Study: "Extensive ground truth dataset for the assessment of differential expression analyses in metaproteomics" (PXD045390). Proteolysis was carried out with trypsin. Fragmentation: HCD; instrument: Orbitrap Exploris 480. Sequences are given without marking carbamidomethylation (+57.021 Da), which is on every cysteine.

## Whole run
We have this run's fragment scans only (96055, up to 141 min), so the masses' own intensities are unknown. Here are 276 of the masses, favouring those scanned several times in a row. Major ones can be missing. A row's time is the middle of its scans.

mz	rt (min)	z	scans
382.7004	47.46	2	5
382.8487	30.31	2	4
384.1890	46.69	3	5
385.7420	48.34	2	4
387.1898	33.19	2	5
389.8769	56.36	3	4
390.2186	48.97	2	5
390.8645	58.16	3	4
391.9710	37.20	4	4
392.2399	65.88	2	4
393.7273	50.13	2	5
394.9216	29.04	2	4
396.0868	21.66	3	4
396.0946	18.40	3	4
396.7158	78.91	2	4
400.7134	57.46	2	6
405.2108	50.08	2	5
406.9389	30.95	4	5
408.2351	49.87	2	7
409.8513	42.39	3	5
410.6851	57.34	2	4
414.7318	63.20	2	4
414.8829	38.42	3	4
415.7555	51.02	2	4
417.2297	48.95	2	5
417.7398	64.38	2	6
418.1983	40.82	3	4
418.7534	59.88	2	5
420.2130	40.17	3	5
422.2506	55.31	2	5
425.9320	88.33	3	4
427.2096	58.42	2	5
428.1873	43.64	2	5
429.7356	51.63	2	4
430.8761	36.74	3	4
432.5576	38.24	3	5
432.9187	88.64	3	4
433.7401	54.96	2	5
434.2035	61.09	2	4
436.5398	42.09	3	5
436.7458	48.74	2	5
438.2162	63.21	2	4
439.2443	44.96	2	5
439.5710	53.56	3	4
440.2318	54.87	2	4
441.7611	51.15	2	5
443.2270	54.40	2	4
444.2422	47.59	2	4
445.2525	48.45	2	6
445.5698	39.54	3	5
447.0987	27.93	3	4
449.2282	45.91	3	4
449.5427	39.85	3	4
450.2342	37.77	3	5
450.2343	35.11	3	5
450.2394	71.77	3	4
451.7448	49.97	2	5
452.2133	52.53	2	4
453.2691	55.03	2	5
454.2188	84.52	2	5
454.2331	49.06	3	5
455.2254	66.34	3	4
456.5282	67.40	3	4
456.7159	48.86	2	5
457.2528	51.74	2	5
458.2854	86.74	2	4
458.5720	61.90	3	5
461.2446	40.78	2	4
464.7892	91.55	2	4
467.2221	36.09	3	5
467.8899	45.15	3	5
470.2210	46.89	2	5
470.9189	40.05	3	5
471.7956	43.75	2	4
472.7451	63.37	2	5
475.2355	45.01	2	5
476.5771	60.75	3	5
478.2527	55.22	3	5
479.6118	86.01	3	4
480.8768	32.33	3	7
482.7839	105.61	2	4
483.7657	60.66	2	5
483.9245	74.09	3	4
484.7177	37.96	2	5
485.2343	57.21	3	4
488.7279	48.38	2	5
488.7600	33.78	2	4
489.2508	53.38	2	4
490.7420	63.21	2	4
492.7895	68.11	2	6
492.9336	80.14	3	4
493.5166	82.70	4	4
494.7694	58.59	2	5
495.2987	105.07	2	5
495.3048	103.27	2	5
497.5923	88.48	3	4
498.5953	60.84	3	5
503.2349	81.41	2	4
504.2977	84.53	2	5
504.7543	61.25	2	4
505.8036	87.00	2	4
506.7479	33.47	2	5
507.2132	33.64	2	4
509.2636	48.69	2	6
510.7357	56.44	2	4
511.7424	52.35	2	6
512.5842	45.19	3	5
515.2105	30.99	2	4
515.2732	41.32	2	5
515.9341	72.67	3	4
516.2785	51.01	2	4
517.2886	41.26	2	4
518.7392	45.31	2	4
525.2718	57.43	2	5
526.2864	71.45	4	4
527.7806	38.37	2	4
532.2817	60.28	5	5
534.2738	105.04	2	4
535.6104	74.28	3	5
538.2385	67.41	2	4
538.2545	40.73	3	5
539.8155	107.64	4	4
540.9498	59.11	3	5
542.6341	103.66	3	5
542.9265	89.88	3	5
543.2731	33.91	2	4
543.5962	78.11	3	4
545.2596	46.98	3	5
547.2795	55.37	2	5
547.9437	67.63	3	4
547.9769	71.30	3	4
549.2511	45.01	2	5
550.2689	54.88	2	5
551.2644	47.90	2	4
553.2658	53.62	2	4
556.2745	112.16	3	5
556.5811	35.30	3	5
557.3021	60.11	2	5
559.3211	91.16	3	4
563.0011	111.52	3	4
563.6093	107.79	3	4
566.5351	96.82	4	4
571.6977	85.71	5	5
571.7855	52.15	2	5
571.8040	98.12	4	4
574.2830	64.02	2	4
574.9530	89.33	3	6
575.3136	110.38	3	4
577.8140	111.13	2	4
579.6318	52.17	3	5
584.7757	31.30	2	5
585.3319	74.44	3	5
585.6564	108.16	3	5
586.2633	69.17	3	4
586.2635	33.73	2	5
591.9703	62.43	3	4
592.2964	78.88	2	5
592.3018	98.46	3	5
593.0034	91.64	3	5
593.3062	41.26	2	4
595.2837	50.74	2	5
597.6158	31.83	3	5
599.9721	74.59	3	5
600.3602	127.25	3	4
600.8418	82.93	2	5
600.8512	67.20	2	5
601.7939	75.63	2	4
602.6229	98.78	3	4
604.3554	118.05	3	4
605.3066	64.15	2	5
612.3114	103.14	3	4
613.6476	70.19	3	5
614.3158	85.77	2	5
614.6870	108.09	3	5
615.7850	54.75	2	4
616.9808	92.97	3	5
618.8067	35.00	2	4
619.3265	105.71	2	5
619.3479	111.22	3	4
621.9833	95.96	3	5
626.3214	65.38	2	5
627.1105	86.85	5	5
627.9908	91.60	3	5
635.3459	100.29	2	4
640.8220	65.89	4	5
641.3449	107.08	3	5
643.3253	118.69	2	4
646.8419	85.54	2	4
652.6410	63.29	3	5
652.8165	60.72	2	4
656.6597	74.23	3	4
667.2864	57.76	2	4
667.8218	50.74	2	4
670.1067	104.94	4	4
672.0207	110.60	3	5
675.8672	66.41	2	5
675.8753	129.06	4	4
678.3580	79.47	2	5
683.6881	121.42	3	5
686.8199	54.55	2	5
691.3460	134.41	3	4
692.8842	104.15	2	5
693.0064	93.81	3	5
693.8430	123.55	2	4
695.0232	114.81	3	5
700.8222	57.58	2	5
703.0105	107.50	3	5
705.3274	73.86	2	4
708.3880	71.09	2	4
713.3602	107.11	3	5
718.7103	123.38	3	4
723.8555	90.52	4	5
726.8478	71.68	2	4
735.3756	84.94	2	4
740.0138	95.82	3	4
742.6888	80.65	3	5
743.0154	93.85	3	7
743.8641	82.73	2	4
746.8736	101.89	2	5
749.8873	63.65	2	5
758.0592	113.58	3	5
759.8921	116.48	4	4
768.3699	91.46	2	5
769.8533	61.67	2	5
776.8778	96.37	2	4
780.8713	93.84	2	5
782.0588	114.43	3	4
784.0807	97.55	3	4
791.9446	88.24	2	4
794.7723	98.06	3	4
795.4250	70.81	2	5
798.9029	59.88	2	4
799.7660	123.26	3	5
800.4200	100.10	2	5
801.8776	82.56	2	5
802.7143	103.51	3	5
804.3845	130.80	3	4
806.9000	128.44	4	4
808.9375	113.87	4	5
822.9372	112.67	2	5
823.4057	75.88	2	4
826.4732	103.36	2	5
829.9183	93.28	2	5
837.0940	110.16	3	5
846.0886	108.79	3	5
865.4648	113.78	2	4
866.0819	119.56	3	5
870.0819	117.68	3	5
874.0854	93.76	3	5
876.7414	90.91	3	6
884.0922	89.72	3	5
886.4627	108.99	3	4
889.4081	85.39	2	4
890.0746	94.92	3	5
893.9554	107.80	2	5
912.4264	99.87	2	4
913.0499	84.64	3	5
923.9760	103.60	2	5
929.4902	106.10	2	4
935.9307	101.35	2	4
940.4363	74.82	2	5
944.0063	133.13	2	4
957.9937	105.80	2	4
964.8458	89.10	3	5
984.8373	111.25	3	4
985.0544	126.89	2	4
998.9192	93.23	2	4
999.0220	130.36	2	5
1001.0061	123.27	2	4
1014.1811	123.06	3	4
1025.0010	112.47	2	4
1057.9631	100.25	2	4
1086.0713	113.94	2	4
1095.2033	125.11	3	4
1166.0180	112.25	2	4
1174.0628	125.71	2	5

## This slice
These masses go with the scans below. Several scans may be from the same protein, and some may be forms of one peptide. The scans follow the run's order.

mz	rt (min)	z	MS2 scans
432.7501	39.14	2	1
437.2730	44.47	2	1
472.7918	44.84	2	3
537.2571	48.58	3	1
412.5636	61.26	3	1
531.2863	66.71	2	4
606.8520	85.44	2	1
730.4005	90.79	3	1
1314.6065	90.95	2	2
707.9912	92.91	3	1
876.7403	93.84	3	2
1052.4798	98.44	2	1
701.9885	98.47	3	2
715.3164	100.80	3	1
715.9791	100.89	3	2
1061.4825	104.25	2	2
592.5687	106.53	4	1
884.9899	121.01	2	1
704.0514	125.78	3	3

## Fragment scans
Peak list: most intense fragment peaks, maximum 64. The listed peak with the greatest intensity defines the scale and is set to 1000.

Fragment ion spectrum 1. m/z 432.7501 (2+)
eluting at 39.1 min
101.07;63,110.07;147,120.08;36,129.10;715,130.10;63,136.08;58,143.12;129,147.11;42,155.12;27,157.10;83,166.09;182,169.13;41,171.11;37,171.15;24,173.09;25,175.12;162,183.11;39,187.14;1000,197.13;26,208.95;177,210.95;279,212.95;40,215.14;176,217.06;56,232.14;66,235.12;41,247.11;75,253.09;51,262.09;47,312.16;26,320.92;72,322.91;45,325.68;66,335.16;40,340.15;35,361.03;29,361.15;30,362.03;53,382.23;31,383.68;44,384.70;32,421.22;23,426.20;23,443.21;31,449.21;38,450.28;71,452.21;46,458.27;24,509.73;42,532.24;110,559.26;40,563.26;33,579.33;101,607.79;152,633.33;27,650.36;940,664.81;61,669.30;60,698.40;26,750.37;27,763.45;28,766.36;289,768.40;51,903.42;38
Sequences that fit:
1. TIAEFKR (confidence 99%)
Source protein: UDP-N-acetylglucosamine--N-acetylmuramyl-(pentapeptide) pyrophosphoryl-undecaprenol N-acetylglucosamine transferase (murG, Q1ME33, Rhizobium johnstonii)
Assignments:
120.08 imm(F)
175.12 y_1
187.14 a_2
197.13 b_2-H2O
215.14 b_2
325.68 y_5 2+
382.23 y_6 2+
450.28 y_3
579.33 y_4
633.33 y_5-NH3
650.36 y_5
763.45 y_6

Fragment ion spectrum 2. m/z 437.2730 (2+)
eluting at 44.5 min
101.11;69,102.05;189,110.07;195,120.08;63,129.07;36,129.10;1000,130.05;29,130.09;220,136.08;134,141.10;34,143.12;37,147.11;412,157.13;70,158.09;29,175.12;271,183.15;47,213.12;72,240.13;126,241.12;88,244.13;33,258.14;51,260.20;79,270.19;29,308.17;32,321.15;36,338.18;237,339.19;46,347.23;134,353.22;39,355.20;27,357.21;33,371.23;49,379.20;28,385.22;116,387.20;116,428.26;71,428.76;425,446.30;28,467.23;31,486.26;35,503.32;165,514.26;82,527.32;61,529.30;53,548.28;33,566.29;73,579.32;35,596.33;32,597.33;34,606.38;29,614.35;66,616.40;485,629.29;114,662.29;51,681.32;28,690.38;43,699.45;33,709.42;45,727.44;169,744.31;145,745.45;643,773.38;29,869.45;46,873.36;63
Sequences that fit:
1. KELGVSLK (confidence 99%)
Source protein: Solute-binding component of ABC transporter (RL0489, Q1MM20, Rhizobium johnstonii)
Assignments:
101.11 a_1
102.05 imm(E)
129.10 y_1-H2O
130.09 y_1-NH3
147.11 y_1
240.13 b_2-H2O
241.12 b_2-NH3
244.13 internal GVS
258.14 b_2
260.20 y_2
347.23 y_3
353.22 b_3-H2O
357.21 internal LGVS
371.23 b_3
428.76 parent-NH3 2+
446.30 y_4
503.32 y_5
527.32 b_5
596.33 b_6-H2O
597.33 b_6-NH3
614.35 b_6
616.40 y_6
709.42 b_7-H2O
727.44 b_7
745.45 y_7

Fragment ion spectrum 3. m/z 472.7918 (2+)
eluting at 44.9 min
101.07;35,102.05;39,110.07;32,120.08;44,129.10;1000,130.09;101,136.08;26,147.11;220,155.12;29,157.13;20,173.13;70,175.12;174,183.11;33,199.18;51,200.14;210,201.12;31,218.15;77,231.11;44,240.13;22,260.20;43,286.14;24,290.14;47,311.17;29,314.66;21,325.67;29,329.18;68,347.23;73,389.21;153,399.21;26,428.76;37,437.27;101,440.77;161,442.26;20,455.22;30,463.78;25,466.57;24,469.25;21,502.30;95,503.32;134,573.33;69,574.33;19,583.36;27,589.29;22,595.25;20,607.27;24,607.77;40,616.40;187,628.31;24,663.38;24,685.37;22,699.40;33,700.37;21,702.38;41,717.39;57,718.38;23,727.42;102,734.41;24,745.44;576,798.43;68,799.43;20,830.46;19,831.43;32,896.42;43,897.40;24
Against scan 2, the neutral mass is about 71.04 Da heavier. Shared peaks include scan 2's y_1, y_2, y_3, y_5, y_6 and y_7. Shifted by that mass: scan 2's b_2 to 329.18 (b_3 here).
Sequences that fit:
1. AKELGVSLK (confidence 99%)
Source protein: Solute-binding component of ABC transporter (RL0489, Q1MM20, Rhizobium johnstonii)
Assignments:
102.05 imm(E)
129.10 y_1-H2O
130.09 y_1-NH3
147.11 y_1
183.11 b_2-NH3
200.14 b_2
260.20 y_2
311.17 b_3-H2O
329.18 b_3
347.23 y_3
428.76 y_8-NH3 2+
437.27 y_8 2+
463.78 parent-H2O 2+
503.32 y_5
616.40 y_6
745.44 y_7

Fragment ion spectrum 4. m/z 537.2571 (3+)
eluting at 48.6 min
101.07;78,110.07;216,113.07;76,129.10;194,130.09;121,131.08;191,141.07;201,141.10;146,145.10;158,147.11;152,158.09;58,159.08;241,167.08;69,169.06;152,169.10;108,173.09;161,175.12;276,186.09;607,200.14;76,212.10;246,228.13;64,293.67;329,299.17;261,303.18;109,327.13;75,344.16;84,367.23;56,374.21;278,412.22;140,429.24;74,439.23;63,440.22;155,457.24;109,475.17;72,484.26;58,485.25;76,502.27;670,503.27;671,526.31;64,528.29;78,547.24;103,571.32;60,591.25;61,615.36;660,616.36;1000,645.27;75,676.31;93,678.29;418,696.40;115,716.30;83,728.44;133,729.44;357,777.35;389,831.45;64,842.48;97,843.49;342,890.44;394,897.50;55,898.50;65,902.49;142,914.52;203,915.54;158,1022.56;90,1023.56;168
Sequences that fit: no confident match
Several fragments fit a peptide of similar m/z: GTANLIQAQR, charge 2, m/z 536.30; its peaks: b_2 159.08, y_1 175.12, y_2 303.18, b_4 344.16, y_3 374.21, b_5 457.24, y_4 502.27, y_5 615.36, y_6 728.44, y_7 842.48

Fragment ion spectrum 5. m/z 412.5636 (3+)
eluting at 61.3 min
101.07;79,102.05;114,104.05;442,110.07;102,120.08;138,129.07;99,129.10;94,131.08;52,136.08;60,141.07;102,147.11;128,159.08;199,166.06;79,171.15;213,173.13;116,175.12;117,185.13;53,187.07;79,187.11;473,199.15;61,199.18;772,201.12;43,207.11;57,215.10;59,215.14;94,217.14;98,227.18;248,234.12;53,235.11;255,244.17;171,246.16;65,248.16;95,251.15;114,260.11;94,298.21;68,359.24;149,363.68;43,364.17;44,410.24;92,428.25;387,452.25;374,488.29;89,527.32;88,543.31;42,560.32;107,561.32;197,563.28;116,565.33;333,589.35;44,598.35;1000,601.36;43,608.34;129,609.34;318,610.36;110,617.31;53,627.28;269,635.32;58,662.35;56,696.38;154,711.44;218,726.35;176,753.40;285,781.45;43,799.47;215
Sequences that fit:
1. GEIHPTLELAR (confidence 45%)
2. GEIHPTIELAR (confidence 45%)
Mass alone cannot separate the I and L versions.
Source protein: Peptidase C39-like domain-containing protein (RL2800, Q1MFI4, Rhizobium johnstonii)
Assignments for the leading candidate:
102.05 imm(E)
110.07 imm(H)
159.08 a_2
175.12 y_1
187.07 b_2
246.16 y_2
359.24 y_3
488.29 y_4
601.36 y_5
617.31 b_6-H2O
635.32 b_6
781.45 y_7-H2O
799.47 y_7
Probably co-isolated: AGMIGFTK, charge 2, m/z 412.72; its peaks: b_2 129.07, y_1 147.11, y_2 248.16, b_3 260.11, y_4 452.25, y_5 565.33, y_6 696.38, y_7 753.40

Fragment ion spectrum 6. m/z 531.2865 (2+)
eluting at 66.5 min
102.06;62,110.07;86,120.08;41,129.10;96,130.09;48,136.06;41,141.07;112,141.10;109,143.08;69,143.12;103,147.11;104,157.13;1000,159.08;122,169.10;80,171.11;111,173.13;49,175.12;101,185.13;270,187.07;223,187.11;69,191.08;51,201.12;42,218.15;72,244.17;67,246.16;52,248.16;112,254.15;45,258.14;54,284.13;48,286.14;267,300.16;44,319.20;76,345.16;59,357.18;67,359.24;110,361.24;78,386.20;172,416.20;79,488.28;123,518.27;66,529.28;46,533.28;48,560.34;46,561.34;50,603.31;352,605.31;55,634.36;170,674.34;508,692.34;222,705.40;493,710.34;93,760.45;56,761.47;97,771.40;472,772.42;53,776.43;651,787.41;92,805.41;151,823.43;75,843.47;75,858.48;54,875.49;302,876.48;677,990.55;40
Sequences that fit:
1. ADVAACLITK (confidence 99%)
Source protein: Solute-binding component of ABC transporter (RL0489, Q1MM20, Rhizobium johnstonii)
Assignments:
129.10 y_1-H2O
130.09 y_1-NH3
147.11 y_1
159.08 a_2
187.07 b_2
248.16 y_2
258.14 a_3
286.14 b_3
345.16 internal ACL
357.18 b_4
361.24 y_3
416.20 internal AACL
634.36 y_5
705.40 y_6
776.43 y_7
858.48 y_8-NH3

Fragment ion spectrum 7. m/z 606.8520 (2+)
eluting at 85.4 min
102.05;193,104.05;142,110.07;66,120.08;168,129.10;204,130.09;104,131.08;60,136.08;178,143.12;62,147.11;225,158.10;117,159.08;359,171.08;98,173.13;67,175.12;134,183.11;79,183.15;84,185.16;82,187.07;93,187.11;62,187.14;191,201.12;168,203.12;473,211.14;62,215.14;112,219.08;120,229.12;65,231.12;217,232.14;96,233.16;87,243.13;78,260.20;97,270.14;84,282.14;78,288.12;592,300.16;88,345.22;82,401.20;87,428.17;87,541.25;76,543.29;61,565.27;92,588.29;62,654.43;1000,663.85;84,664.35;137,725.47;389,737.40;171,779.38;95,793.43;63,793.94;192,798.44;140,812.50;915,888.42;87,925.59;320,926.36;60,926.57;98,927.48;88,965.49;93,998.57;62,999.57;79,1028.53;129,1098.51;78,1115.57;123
Sequences that fit:
1. TGELSAPIVIGR (confidence 99%)
Source protein: Urocanate hydratase (hutU, Q1M6I3, Rhizobium johnstonii)
Assignments:
102.05 imm(E)
131.08 a_2
159.08 b_2
173.13 internal LS-CO
175.12 y_1
183.11 internal LS-H2O
183.15 internal PI-CO
187.07 internal GE
201.12 internal LS
211.14 internal PI
215.14 internal EL-CO
232.14 y_2
243.13 internal EL
282.14 internal GEL-H2O
288.12 b_3
300.16 internal GEL
345.22 y_3
401.20 b_4
654.43 y_6
725.47 y_7
812.50 y_8
925.59 y_9
Probably co-isolated: VSTEEYFVLK, charge 2, m/z 607.82; its peaks: y_1 147.11, b_2 187.11, y_2 260.20, y_6 798.44, y_7 927.48, y_8 1028.53, y_9 1115.57

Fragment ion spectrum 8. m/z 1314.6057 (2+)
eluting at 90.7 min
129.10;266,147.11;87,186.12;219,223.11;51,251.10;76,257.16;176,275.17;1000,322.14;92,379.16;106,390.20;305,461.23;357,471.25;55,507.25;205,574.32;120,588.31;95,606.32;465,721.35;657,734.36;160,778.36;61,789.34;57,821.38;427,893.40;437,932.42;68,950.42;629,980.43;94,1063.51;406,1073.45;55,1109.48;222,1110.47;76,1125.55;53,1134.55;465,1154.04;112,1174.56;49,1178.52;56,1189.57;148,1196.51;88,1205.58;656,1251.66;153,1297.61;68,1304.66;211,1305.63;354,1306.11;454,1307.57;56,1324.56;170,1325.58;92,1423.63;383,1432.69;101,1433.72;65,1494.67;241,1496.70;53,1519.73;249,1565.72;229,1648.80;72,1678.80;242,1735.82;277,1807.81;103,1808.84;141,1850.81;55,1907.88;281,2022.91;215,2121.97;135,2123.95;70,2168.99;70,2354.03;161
Sequences that fit:
1. SYAGKVDGDSESQVAAIESCIADGAK (confidence 99%)
Source protein: Solute-binding component of ABC transporter (RL0489, Q1MM20, Rhizobium johnstonii)
Assignments:
129.10 y_1-H2O
147.11 y_1
186.12 internal GK
223.11 a_2
251.10 b_2
257.16 y_3-H2O
275.17 y_3
322.14 b_3
379.16 b_4
390.20 y_4
461.23 y_5
507.25 b_5
574.32 y_6
588.31 b_6-H2O
606.32 b_6
721.35 b_7
734.36 y_7
778.36 b_8
821.38 y_8
893.40 b_9
932.42 y_9-H2O
950.42 y_9
980.43 b_10
1063.51 y_10
1109.48 b_11
1125.55 y_22 2+
1134.55 y_11
1154.04 y_23 2+
1189.57 y_24 2+
1196.51 b_12
1205.58 y_12
1304.66 y_13
1306.11 parent-NH3 2+
1324.56 b_13
1423.63 b_14
1432.69 y_14
1494.67 b_15
1519.73 y_15
1565.72 b_16
1648.80 y_16
1678.80 b_17
1735.82 y_17
1807.81 b_18
1850.81 y_18
1907.88 y_19
2022.91 y_20
2121.97 y_21
2354.03 b_23

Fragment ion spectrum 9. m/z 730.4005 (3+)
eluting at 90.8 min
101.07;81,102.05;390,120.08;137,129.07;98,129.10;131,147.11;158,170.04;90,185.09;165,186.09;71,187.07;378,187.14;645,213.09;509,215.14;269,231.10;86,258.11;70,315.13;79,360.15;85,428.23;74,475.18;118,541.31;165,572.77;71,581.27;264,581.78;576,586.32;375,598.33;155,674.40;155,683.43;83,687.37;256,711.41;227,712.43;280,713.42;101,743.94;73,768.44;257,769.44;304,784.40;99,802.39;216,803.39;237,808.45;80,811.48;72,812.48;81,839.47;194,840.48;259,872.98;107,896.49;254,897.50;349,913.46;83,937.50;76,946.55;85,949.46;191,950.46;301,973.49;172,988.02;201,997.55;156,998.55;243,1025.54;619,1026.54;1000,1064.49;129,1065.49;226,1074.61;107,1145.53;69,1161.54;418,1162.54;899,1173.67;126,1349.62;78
Sequences that fit:
1. TLTEEETLVVQSGKPVGVFR (confidence 90%)
Source protein: Urocanate hydratase (hutU, Q1M6I3, Rhizobium johnstonii)
Assignments:
101.07 imm(Q)
102.05 imm(E)
120.08 imm(F)
187.14 a_2
215.14 b_2
674.40 y_6
743.94 y_14 2+
872.98 y_16 2+
937.50 y_17 2+
946.55 y_9
988.02 y_18 2+
1074.61 y_10
1173.67 y_11
Probably co-isolated: GRDVIGLGAGEPDFDTPDNIK, charge 3, m/z 729.36; its peaks: y_1 147.11, b_4 428.23, b_5 541.31, y_5 586.32, b_6 598.33, y_6 687.37, b_7 711.41, b_8 768.44, b_9 839.47, b_10 896.49, y_8 949.46, b_11 1025.54, y_9 1064.49, y_10 1161.54

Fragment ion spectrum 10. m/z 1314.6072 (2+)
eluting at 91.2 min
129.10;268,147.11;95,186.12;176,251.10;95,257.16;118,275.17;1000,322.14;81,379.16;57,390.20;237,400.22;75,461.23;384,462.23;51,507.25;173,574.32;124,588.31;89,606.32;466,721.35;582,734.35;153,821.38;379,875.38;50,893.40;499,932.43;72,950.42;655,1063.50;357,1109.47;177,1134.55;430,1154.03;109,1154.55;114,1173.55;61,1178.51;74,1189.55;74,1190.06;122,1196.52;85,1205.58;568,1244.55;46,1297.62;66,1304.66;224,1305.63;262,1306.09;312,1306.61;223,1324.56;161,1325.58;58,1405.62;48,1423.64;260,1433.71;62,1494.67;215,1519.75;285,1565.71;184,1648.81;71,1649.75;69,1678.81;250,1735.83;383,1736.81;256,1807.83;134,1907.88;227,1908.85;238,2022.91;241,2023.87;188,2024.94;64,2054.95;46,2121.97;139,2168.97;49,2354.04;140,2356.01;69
Same precursor as scan 8 and at about the same time. The peaks in common include scan 8's y_15, y_16, y_17, y_19, y_20, y_21, y_23 2+ and y_24 2+.
Sequences that fit:
1. SYAGKVDGDSESQVAAIESCIADGAK (confidence 99%)
Source protein: Solute-binding component of ABC transporter (RL0489, Q1MM20, Rhizobium johnstonii)
Assignments:
129.10 y_1-H2O
147.11 y_1
186.12 internal GK
251.10 b_2
257.16 y_3-H2O
275.17 y_3
322.14 b_3
379.16 b_4
390.20 y_4
400.22 internal GKVD
461.23 y_5
507.25 b_5
574.32 y_6
588.31 b_6-H2O
606.32 b_6
721.35 b_7
734.35 y_7
821.38 y_8
875.38 b_9-H2O
893.40 b_9
932.43 y_9-H2O
950.42 y_9
1063.50 y_10
1109.47 b_11
1134.55 y_11
1154.03 y_23 2+
1178.51 b_12-H2O
1189.55 y_24 2+
1196.52 b_12
1205.58 y_12
1304.66 y_13
1306.09 parent-NH3 2+
1324.56 b_13
1405.62 b_14-H2O
1423.64 b_14
1494.67 b_15
1519.75 y_15
1565.71 b_16
1648.81 y_16
1678.81 b_17
1735.83 y_17
1807.83 b_18
1907.88 y_19
2022.91 y_20
2121.97 y_21
2354.04 b_23

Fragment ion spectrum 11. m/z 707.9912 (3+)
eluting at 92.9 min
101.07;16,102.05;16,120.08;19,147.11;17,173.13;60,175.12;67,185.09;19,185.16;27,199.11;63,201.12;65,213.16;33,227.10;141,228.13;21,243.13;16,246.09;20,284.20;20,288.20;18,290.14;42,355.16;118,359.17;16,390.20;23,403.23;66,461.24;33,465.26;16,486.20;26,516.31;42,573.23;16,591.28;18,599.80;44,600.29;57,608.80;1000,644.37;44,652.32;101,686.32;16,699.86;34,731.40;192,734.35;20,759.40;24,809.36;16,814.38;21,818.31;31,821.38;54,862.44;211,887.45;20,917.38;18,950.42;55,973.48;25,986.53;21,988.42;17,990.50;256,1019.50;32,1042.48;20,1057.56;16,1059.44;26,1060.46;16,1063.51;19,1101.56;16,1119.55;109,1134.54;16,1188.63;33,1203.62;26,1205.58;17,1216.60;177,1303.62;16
Compared with scan 8, this peptide measures about 506.25 Da lighter. Recurring here: that scan's y_4, y_5, y_7, y_8, y_9, y_10, y_11 and y_12. Moved by the same mass: scan 8's b_13 to 818.31 (b_8 here), b_14 to 917.38 (b_9 here), b_15 to 988.42 (b_10 here).
Sequences that fit:
1. VDGDSESQVAAIESCIADGAK (confidence 90%)
Source protein: Solute-binding component of ABC transporter (RL0489, Q1MM20, Rhizobium johnstonii)
Assignments:
101.07 imm(Q)
102.05 imm(E)
147.11 y_1
201.12 y_2-NH3
390.20 y_4
461.24 y_5
734.35 y_7
818.31 b_8
821.38 y_8
917.38 b_9
950.42 y_9
988.42 b_10
1059.44 b_11
1063.51 y_10
1134.54 y_11
1205.58 y_12
Probably co-isolated: LSPEQMSQILDR, charge 2, m/z 708.86; its peaks: y_1 175.12, y_2 290.14, y_3 403.23, y_4 516.31, y_5 644.37, b_6 686.32, y_6 731.40, y_7 862.44, y_8 990.50, y_9 1119.55, y_10 1216.60, y_11 1303.62

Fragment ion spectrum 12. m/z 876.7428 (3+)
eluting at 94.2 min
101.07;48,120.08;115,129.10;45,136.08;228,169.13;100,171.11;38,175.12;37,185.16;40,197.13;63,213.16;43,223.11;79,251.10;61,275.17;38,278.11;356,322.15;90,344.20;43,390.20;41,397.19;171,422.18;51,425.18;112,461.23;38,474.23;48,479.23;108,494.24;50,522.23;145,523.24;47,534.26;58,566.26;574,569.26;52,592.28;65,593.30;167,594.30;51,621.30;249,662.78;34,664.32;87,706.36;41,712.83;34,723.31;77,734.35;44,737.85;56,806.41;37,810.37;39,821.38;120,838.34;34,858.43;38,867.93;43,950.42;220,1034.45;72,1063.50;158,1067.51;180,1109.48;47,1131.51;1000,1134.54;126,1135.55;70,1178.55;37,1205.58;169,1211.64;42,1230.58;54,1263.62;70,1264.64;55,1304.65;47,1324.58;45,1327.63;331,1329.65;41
Same neutral mass as scan 10, at another charge, but 3 min later. Shared peaks include that scan's y_5, y_7, y_8, y_9, y_10, y_11, y_12 and y_13.
Sequences that fit:
1. SYAGKVDGDSESQVAAIESCIADGAK (confidence 90%)
Source protein: Solute-binding component of ABC transporter (RL0489, Q1MM20, Rhizobium johnstonii)
Assignments:
101.07 imm(Q)
129.10 y_1-H2O
136.08 imm(Y)
223.11 a_2
251.10 b_2
275.17 y_3
390.20 y_4
461.23 y_5
523.24 y_10-H2O 2+
594.30 y_12-H2O 2+
662.78 b_13 2+
734.35 y_7
821.38 y_8
950.42 y_9
1063.50 y_10
1109.48 b_11
1134.54 y_11
1205.58 y_12
1304.65 y_13
1324.58 b_13
Probably co-isolated: GGYFPVPPVDSAQDM[+15.9949]R, charge 2, m/z 876.41; its peaks: y_1 175.12, b_3 278.11, y_2 322.15, b_4 425.18, b_5 522.23, b_6 621.30, y_6 723.31, y_7 838.34, y_9 1034.45, y_10 1131.51, y_11 1230.58, y_12 1327.63

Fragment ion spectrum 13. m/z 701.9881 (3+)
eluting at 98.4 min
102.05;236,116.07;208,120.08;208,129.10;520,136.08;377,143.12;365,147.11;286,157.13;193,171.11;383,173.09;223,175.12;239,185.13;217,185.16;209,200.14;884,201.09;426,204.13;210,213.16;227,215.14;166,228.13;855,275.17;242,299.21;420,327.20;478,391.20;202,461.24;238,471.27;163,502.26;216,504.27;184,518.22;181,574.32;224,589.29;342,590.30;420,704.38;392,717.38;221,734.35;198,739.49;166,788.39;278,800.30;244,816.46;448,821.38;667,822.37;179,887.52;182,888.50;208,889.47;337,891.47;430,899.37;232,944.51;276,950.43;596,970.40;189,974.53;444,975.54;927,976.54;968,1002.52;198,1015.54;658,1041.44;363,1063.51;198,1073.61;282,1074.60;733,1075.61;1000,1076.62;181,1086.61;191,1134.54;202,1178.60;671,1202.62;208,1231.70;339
Sequences that fit:
1. VDGD[-18.0106]SESQVAAIESCIADGAK (confidence 25%)
2. VD[-18.0106]GDSESQVAAIESCIADGAK (confidence 25%)
3. VDGDSES[-18.0106]QVAAIESCIADGAK (confidence 15%)
4. VDGDS[-18.0106]ESQVAAIESCIADGAK (confidence 15%)
The site of the modification is ambiguous.
Source protein: Solute-binding component of ABC transporter (RL0489, Q1MM20, Rhizobium johnstonii), if the peptide is right
Assignments for the leading candidate:
102.05 imm(E)
129.10 y_1-H2O
147.11 y_1
200.14 y_2-H2O
275.17 y_3
461.24 y_5
574.32 y_6
734.35 y_7
800.30 b_8
821.38 y_8
899.37 b_9
950.43 y_9
970.40 b_10
1041.44 b_11
1063.51 y_10
1134.54 y_11

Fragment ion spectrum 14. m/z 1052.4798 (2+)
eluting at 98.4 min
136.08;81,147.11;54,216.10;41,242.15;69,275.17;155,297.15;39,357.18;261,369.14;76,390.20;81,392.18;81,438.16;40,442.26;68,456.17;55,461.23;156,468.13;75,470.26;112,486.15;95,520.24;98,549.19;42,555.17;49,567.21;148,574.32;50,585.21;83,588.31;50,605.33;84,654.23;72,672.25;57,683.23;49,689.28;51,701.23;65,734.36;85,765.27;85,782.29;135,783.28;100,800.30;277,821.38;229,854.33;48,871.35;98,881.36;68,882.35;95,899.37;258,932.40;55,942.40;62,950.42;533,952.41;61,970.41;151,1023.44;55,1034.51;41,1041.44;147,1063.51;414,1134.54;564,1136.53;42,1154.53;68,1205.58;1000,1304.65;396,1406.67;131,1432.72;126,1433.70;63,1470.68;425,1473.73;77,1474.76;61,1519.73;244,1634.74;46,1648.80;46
Sequences that fit:
1. VD[-18.0106]GDSESQVAAIESCIADGAK (confidence 40%)
2. VDGD[-18.0106]SESQVAAIESCIADGAK (confidence 40%)
The site of the modification is ambiguous.
Source protein: Solute-binding component of ABC transporter (RL0489, Q1MM20, Rhizobium johnstonii)
Assignments for the leading candidate:
147.11 y_1
216.10 internal SQ
242.15 internal VAA
275.17 y_3
357.18 internal IADG
369.14 b_4
390.20 y_4
438.16 b_5-H2O
456.17 b_5
461.23 y_5
567.21 b_6-H2O
574.32 y_6
585.21 b_6
654.23 b_7-H2O
672.25 b_7
734.36 y_7
782.29 b_8-H2O
783.28 b_8-NH3
800.30 b_8
821.38 y_8
881.36 b_9-H2O
882.35 b_9-NH3
899.37 b_9
932.40 y_9-H2O
950.42 y_9
952.41 b_10-H2O
970.41 b_10
1023.44 b_11-H2O
1041.44 b_11
1063.51 y_10
1134.54 y_11
1136.53 b_12-H2O
1154.53 b_12
1205.58 y_12
1304.65 y_13
1432.72 y_14
1519.73 y_15
1648.80 y_16

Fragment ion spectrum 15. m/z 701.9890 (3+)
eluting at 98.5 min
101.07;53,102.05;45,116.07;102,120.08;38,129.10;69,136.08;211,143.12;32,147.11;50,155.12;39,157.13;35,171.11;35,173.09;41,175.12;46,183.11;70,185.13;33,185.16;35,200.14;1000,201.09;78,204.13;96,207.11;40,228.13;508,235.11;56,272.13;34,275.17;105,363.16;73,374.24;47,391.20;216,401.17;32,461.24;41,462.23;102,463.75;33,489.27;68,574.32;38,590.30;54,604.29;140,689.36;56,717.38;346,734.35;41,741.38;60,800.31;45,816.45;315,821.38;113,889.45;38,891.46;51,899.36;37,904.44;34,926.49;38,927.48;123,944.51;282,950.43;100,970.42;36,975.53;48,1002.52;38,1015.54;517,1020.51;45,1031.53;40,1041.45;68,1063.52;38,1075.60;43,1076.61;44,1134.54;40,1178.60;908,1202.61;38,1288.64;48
Sequences that fit:
1. VDGD[-18.0106]SESQVAAIESCIADGAK (confidence 15%)
2. VDGDSES[-18.0106]QVAAIESCIADGAK (confidence 10%)
3. VDGDS[-18.0106]ESQVAAIESCIADGAK (confidence 10%)
4. VDGDSE[-18.0106]SQVAAIESCIADGAK (confidence 5%)
The site of the modification is ambiguous.
Source protein: Solute-binding component of ABC transporter (RL0489, Q1MM20, Rhizobium johnstonii), if the peptide is right
Assignments for the leading candidate:
101.07 imm(Q)
102.05 imm(E)
129.10 y_1-H2O
147.11 y_1
200.14 y_2-H2O
272.13 b_3
275.17 y_3
461.24 y_5
574.32 y_6
734.35 y_7
800.31 b_8
821.38 y_8
899.36 b_9
950.43 y_9
970.42 b_10
1041.45 b_11
1063.52 y_10
1134.54 y_11

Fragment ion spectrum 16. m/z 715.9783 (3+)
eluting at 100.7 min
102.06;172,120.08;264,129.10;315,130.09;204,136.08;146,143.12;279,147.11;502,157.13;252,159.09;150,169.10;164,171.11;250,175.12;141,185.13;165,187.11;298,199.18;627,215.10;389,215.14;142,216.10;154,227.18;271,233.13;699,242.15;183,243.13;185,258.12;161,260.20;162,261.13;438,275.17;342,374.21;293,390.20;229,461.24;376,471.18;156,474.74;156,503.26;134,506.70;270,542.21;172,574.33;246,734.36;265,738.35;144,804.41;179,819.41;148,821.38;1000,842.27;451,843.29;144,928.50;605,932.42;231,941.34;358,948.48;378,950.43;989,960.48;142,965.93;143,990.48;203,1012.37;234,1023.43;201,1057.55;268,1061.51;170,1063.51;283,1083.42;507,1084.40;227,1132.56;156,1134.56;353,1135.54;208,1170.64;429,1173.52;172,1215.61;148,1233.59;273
Relative to scan 11, the neutral mass is about 23.96 Da heavier. Recurring here: that scan's y_1, y_4, y_5, y_7, y_8, y_9, y_10 and y_11. Shifted by that mass: that scan's b_8 to 842.27, b_9 to 941.34, b_10 to 1012.37, b_11 to 1083.42.
Sequences that fit:
1. VDGDSESQVAAIESCIADGAK and an aluminium ion in place of three protons (+23.958 Da), position not fixed by the fragments (confidence 90%)
Source protein: Solute-binding component of ABC transporter (RL0489, Q1MM20, Rhizobium johnstonii)
Assignments:
102.06 imm(E)
129.10 y_1-H2O
130.09 y_1-NH3
143.12 internal VA-CO
147.11 y_1
157.13 internal AI-CO
171.11 internal VA
185.13 internal AI
187.11 a_2
215.10 b_2
215.14 internal IE-CO
216.10 internal SQ
242.15 internal VAA
243.13 internal IE
275.17 y_3
390.20 y_4
461.24 y_5
574.33 y_6
734.36 y_7
821.38 y_8
842.27 b_8
932.42 y_9-H2O
941.34 b_9
950.43 y_9
1012.37 b_10
1063.51 y_10
1083.42 b_11
1134.56 y_11

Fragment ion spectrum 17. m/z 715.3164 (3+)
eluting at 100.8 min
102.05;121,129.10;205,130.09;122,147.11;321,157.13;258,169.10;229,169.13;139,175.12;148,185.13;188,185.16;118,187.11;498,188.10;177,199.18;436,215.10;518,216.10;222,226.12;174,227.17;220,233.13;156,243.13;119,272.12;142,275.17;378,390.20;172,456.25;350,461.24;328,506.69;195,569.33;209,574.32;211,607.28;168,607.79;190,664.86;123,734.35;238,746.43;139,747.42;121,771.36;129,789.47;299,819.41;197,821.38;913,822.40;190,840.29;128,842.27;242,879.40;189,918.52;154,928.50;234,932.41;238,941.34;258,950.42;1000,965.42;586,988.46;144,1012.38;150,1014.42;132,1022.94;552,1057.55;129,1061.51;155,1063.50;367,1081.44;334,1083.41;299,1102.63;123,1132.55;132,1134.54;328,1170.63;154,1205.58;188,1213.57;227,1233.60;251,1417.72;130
Relative to scan 11, this peptide measures about 21.98 Da heavier. Recurring here: that scan's y_4, y_5, y_7, y_8, y_9, y_10, y_11 and y_12. Moved by the same mass: that scan's b_8 to 840.29, b_11 to 1081.44.
Sequences that fit:
1. VDGDSESQVAAIESCIADGAK plus a sodium ion in place of a proton (+21.982 Da), site not determined (confidence 90%)
Source protein: Solute-binding component of ABC transporter (RL0489, Q1MM20, Rhizobium johnstonii)
Assignments:
102.05 imm(E)
129.10 y_1-H2O
130.09 y_1-NH3
147.11 y_1
157.13 internal AI-CO
185.13 internal AI
187.11 a_2
188.10 internal SQ-CO
215.10 b_2
216.10 internal SQ
243.13 internal IE
272.12 b_3
275.17 y_3
390.20 y_4
461.24 y_5
574.32 y_6
734.35 y_7
821.38 y_8
840.29 b_8
879.40 y_17 2+
932.41 y_9-H2O
950.42 y_9
965.42 y_19 2+
1014.42 y_20-NH3 2+
1022.94 y_20 2+
1063.50 y_10
1081.44 b_11
1134.54 y_11
1205.58 y_12

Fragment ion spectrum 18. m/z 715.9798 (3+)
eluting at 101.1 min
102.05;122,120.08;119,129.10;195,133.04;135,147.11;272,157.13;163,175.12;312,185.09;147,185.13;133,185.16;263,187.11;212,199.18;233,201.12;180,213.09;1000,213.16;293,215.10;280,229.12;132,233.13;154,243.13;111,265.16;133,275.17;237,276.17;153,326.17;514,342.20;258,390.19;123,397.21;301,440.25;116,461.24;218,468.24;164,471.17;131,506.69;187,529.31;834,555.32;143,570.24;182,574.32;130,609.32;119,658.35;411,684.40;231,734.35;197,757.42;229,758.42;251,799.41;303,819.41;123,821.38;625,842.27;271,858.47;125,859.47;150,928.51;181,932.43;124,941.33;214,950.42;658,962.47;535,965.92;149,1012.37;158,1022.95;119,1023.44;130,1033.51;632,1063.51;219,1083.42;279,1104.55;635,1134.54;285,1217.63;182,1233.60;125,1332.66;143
The same precursor as scan 16 and at about the same time. Recurring here: that scan's y_3, y_5, y_6, y_7, y_8, y_9, y_10 and y_11.
Sequences that fit:
1. VDGDSESQVAAIESCIADGAK, carrying an aluminium ion in place of three protons (+23.958 Da) at an undetermined site (confidence 90%)
Source protein: Solute-binding component of ABC transporter (RL0489, Q1MM20, Rhizobium johnstonii)
Assignments:
102.05 imm(E)
129.10 y_1-H2O
133.04 imm(C(cam))
147.11 y_1
187.11 a_2
201.12 y_2-NH3
215.10 b_2
275.17 y_3
461.24 y_5
574.32 y_6
734.35 y_7
821.38 y_8
842.27 b_8
941.33 b_9
950.42 y_9
1012.37 b_10
1063.51 y_10
1083.42 b_11
1134.54 y_11

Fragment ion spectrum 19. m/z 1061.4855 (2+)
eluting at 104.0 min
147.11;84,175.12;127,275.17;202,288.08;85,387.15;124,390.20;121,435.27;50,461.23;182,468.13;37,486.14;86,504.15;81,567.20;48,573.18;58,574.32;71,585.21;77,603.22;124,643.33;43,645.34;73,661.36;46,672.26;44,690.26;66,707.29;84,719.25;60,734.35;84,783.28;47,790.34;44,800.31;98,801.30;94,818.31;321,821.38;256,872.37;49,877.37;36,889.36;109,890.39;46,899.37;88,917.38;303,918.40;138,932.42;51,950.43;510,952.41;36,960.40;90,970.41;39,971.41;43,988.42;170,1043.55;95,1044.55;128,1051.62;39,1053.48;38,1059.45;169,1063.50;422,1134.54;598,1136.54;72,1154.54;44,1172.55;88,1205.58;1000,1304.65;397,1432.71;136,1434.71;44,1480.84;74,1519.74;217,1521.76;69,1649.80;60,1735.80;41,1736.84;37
The same neutral mass as scan 11, at another charge, but 11 min later. Shared peaks include scan 11's y_4, y_5, y_7, y_8, y_9, y_10, y_11 and y_12.
Sequences that fit:
1. VDGDSESQVAAIESCIADGAK (confidence 99%)
Source protein: Solute-binding component of ABC transporter (RL0489, Q1MM20, Rhizobium johnstonii)
Assignments:
147.11 y_1
275.17 y_3
288.08 internal DGD
387.15 b_4
390.20 y_4
461.23 y_5
574.32 y_6
585.21 b_6-H2O
603.22 b_6
690.26 b_7
734.35 y_7
800.31 b_8-H2O
818.31 b_8
821.38 y_8
899.37 b_9-H2O
917.38 b_9
932.42 y_9-H2O
950.43 y_9
970.41 b_10-H2O
971.41 b_10-H2O iso1
988.42 b_10
1059.45 b_11
1063.50 y_10
1134.54 y_11
1154.54 b_12-H2O
1172.55 b_12
1205.58 y_12
1304.65 y_13
1432.71 y_14
1519.74 y_15
1735.80 y_17

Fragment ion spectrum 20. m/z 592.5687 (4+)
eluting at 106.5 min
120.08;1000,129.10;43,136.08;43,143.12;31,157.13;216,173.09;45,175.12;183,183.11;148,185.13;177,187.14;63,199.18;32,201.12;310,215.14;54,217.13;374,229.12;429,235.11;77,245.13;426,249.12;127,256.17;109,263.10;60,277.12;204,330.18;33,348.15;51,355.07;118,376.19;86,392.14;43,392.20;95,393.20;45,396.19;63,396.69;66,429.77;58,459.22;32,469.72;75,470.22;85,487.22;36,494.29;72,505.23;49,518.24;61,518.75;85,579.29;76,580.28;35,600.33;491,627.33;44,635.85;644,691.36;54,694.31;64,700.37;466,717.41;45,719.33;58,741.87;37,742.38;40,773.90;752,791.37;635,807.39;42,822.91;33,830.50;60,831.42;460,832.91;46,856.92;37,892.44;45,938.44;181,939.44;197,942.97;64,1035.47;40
Sequences that fit:
1. IAAILTAVMNDPEKLSHMAAAAK via the M+1 peak (confidence 45%)
2. IAAILTAVMNDPEKLAHM[+15.9949]AAAAK via the M+1 peak (confidence 30%)
Different peptides fit this precursor.
Source protein: UDP-N-acetylglucosamine--N-acetylmuramyl-(pentapeptide) pyrophosphoryl-undecaprenol N-acetylglucosamine transferase (murG, Q1ME33, Rhizobium johnstonii), if the peptide is right
Assignments for the leading candidate:
129.10 y_1-H2O
157.13 a_2
185.13 b_2
201.12 y_2-NH3
256.17 b_3
627.33 y_12 2+
741.87 y_14 2+
807.39 y_15 2+
856.92 y_16 2+
892.44 y_17 2+
942.97 y_18 2+

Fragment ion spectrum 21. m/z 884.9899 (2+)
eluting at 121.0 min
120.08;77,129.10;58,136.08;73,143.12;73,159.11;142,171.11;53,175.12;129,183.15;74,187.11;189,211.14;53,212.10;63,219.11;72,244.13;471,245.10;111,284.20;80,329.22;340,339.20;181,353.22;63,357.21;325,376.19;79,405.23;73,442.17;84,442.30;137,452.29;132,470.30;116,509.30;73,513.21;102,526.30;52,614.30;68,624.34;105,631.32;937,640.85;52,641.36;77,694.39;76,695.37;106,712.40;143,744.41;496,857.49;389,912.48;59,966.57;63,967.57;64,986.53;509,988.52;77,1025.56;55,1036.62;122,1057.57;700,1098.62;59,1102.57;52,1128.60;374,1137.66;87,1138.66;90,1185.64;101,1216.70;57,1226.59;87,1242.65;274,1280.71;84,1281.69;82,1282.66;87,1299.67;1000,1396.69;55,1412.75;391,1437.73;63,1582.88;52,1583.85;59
Sequences that fit:
1. SVGLLGNAAEILPEMVR (confidence 99%)
Source protein: Urocanate hydratase (hutU, Q1M6I3, Rhizobium johnstonii)
Assignments:
143.12 internal GL-CO
159.11 a_2
171.11 internal GL
175.12 y_1
183.15 internal LP-CO
187.11 b_2
211.14 internal LP
244.13 b_3
284.20 internal GLL
329.22 a_4
339.20 b_4-H2O
357.21 b_4
405.23 y_3
442.30 a_5
452.29 b_5-H2O
470.30 b_5
614.30 y_5-NH3
624.34 b_7-NH3
631.32 y_5
641.36 b_7
694.39 b_8-H2O
695.37 b_8-NH3
712.40 b_8
744.41 y_6
857.49 y_7
912.48 b_10
986.53 y_8
1025.56 b_11
1057.57 y_9
1128.60 y_10
1242.65 y_11
1282.66 y_12-NH3
1299.67 y_12
1412.75 y_13

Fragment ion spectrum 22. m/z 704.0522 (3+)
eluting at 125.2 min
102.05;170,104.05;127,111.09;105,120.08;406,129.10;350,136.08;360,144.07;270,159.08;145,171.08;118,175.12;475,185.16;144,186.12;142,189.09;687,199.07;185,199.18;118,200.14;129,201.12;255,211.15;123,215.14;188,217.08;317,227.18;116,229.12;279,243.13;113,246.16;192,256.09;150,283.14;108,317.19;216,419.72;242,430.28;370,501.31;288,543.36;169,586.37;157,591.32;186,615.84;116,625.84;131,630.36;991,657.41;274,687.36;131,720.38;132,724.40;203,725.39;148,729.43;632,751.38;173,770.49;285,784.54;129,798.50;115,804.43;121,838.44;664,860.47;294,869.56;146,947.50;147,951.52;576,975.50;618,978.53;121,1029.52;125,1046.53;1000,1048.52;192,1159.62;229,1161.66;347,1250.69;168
Sequences that fit:
1. LAGKPDAANLLADMVEAIAAR (confidence 99%)
Source protein: UDP-N-acetylglucosamine--N-acetylmuramyl-(pentapeptide) pyrophosphoryl-undecaprenol N-acetylglucosamine transferase (murG, Q1ME33, Rhizobium johnstonii)
Assignments:
102.05 imm(E)
104.05 imm(M)
175.12 y_1
186.12 internal GK
199.18 internal LL-CO
201.12 internal VE-CO
227.18 internal LL
229.12 internal VE
246.16 y_2
317.19 y_3
419.72 b_9 2+
430.28 y_4
501.31 y_5
625.84 b_13 2+
630.36 y_6
720.38 y_14-H2O 2+
724.40 b_8
729.43 y_7
838.44 b_9
860.47 y_8
951.52 b_10
975.50 y_9
1029.52 y_10-NH3
1046.53 y_10
1159.62 y_11
1250.69 b_13

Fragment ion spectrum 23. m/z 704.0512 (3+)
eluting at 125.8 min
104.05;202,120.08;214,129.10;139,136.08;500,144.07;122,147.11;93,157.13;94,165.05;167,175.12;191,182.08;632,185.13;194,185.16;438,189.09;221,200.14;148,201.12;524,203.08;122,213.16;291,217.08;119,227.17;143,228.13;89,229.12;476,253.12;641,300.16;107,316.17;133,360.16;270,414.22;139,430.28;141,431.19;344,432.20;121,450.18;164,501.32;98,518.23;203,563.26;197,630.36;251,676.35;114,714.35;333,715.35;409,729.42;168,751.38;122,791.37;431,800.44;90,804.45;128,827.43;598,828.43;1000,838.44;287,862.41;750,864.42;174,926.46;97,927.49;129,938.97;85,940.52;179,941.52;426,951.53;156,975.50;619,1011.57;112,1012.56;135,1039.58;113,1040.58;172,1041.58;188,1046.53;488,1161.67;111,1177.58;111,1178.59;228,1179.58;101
Same precursor as scan 22. Shared peaks include scan 22's b_10, y_1, y_4, y_5, y_6, y_7, y_9 and y_10.
Sequences that fit:
1. LAGKPDAANLLADMVEAIAAR (confidence 99%)
Source protein: UDP-N-acetylglucosamine--N-acetylmuramyl-(pentapeptide) pyrophosphoryl-undecaprenol N-acetylglucosamine transferase (murG, Q1ME33, Rhizobium johnstonii)
Assignments:
104.05 imm(M)
157.13 a_2
175.12 y_1
185.13 b_2
430.28 y_4
501.32 y_5
630.36 y_6
729.42 y_7
838.44 b_9
951.53 b_10
975.50 y_9
1046.53 y_10
Probably co-isolated: DIMALADILCDR, charge 2, m/z 703.34; its peaks: b_2 229.12, b_3 360.16, y_3 450.18, y_4 563.26, y_5 676.35, y_6 791.37, y_7 862.41

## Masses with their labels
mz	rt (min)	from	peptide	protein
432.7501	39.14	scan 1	TIAEFKR	murG
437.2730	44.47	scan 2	KELGVSLK	Solute-binding component of ABC transporter (Q1MM20)
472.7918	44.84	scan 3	AKELGVSLK	Solute-binding component of ABC transporter (Q1MM20)
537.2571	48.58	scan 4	unknown	-
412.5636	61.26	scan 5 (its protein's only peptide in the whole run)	GEIHPTLELAR (I or L uncertain)	Peptidase C39-like domain-containing protein (Q1MFI4) (rests on one peptide)
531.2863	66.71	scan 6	ADVAACLITK	Solute-binding component of ABC transporter (Q1MM20)
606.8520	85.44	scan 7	TGELSAPIVIGR	hutU
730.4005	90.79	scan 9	TLTEEETLVVQSGKPVGVFR	hutU
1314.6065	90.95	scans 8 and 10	SYAGKVDGDSESQVAAIESCIADGAK	Solute-binding component of ABC transporter (Q1MM20)
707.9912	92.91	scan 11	VDGDSESQVAAIESCIADGAK	Solute-binding component of ABC transporter (Q1MM20)
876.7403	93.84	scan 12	SYAGKVDGDSESQVAAIESCIADGAK	Solute-binding component of ABC transporter (Q1MM20)
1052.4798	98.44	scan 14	VD[-18.0106]GDSESQVAAIESCIADGAK (site uncertain)	Solute-binding component of ABC transporter (Q1MM20)
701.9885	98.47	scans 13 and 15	VDGD[-18.0106]SESQVAAIESCIADGAK (only a guess)	Solute-binding component of ABC transporter (Q1MM20), if the peptide is right
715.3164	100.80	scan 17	VDGDSESQVAAIESCIADGAK, carrying a sodium ion in place of a proton (+21.982 Da) at an undetermined site	Solute-binding component of ABC transporter (Q1MM20)
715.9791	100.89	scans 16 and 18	VDGDSESQVAAIESCIADGAK with an aluminium ion in place of three protons (+23.958 Da) (unlocalised)	Solute-binding component of ABC transporter (Q1MM20)
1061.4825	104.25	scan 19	VDGDSESQVAAIESCIADGAK	Solute-binding component of ABC transporter (Q1MM20)
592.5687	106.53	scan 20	IAAILTAVMNDPEKLSHMAAAAK via the M+1 peak (only a guess)	murG, if the peptide is right
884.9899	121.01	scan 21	SVGLLGNAAEILPEMVR	hutU
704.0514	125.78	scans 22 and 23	LAGKPDAANLLADMVEAIAAR	murG

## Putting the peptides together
- Scans 1, 22 and 23: 2 peptides of UDP-N-acetylglucosamine--N-acetylmuramyl-(pentapeptide) pyrophosphoryl-undecaprenol N-acetylglucosamine transferase (murG, Q1ME33, Rhizobium johnstonii). These scans cover residues 343-363 and 365-371 of its 374 residues. Scan 20 may belong here too.
- Scans 2, 3, 6, 8, 10, 11, 12, 14, 16, 17, 18 and 19: 5 peptides of Solute-binding component of ABC transporter (RL0489, Q1MM20, Rhizobium johnstonii). These scans cover residues 24-33 and 51-85 of its 339 residues. Scans 13 and 15 may belong here too.
- Scans 7, 9 and 21: 3 peptides of Urocanate hydratase (hutU, Q1M6I3, Rhizobium johnstonii). These scans cover residues 73-92, 236-252 and 430-441 of its 557 residues.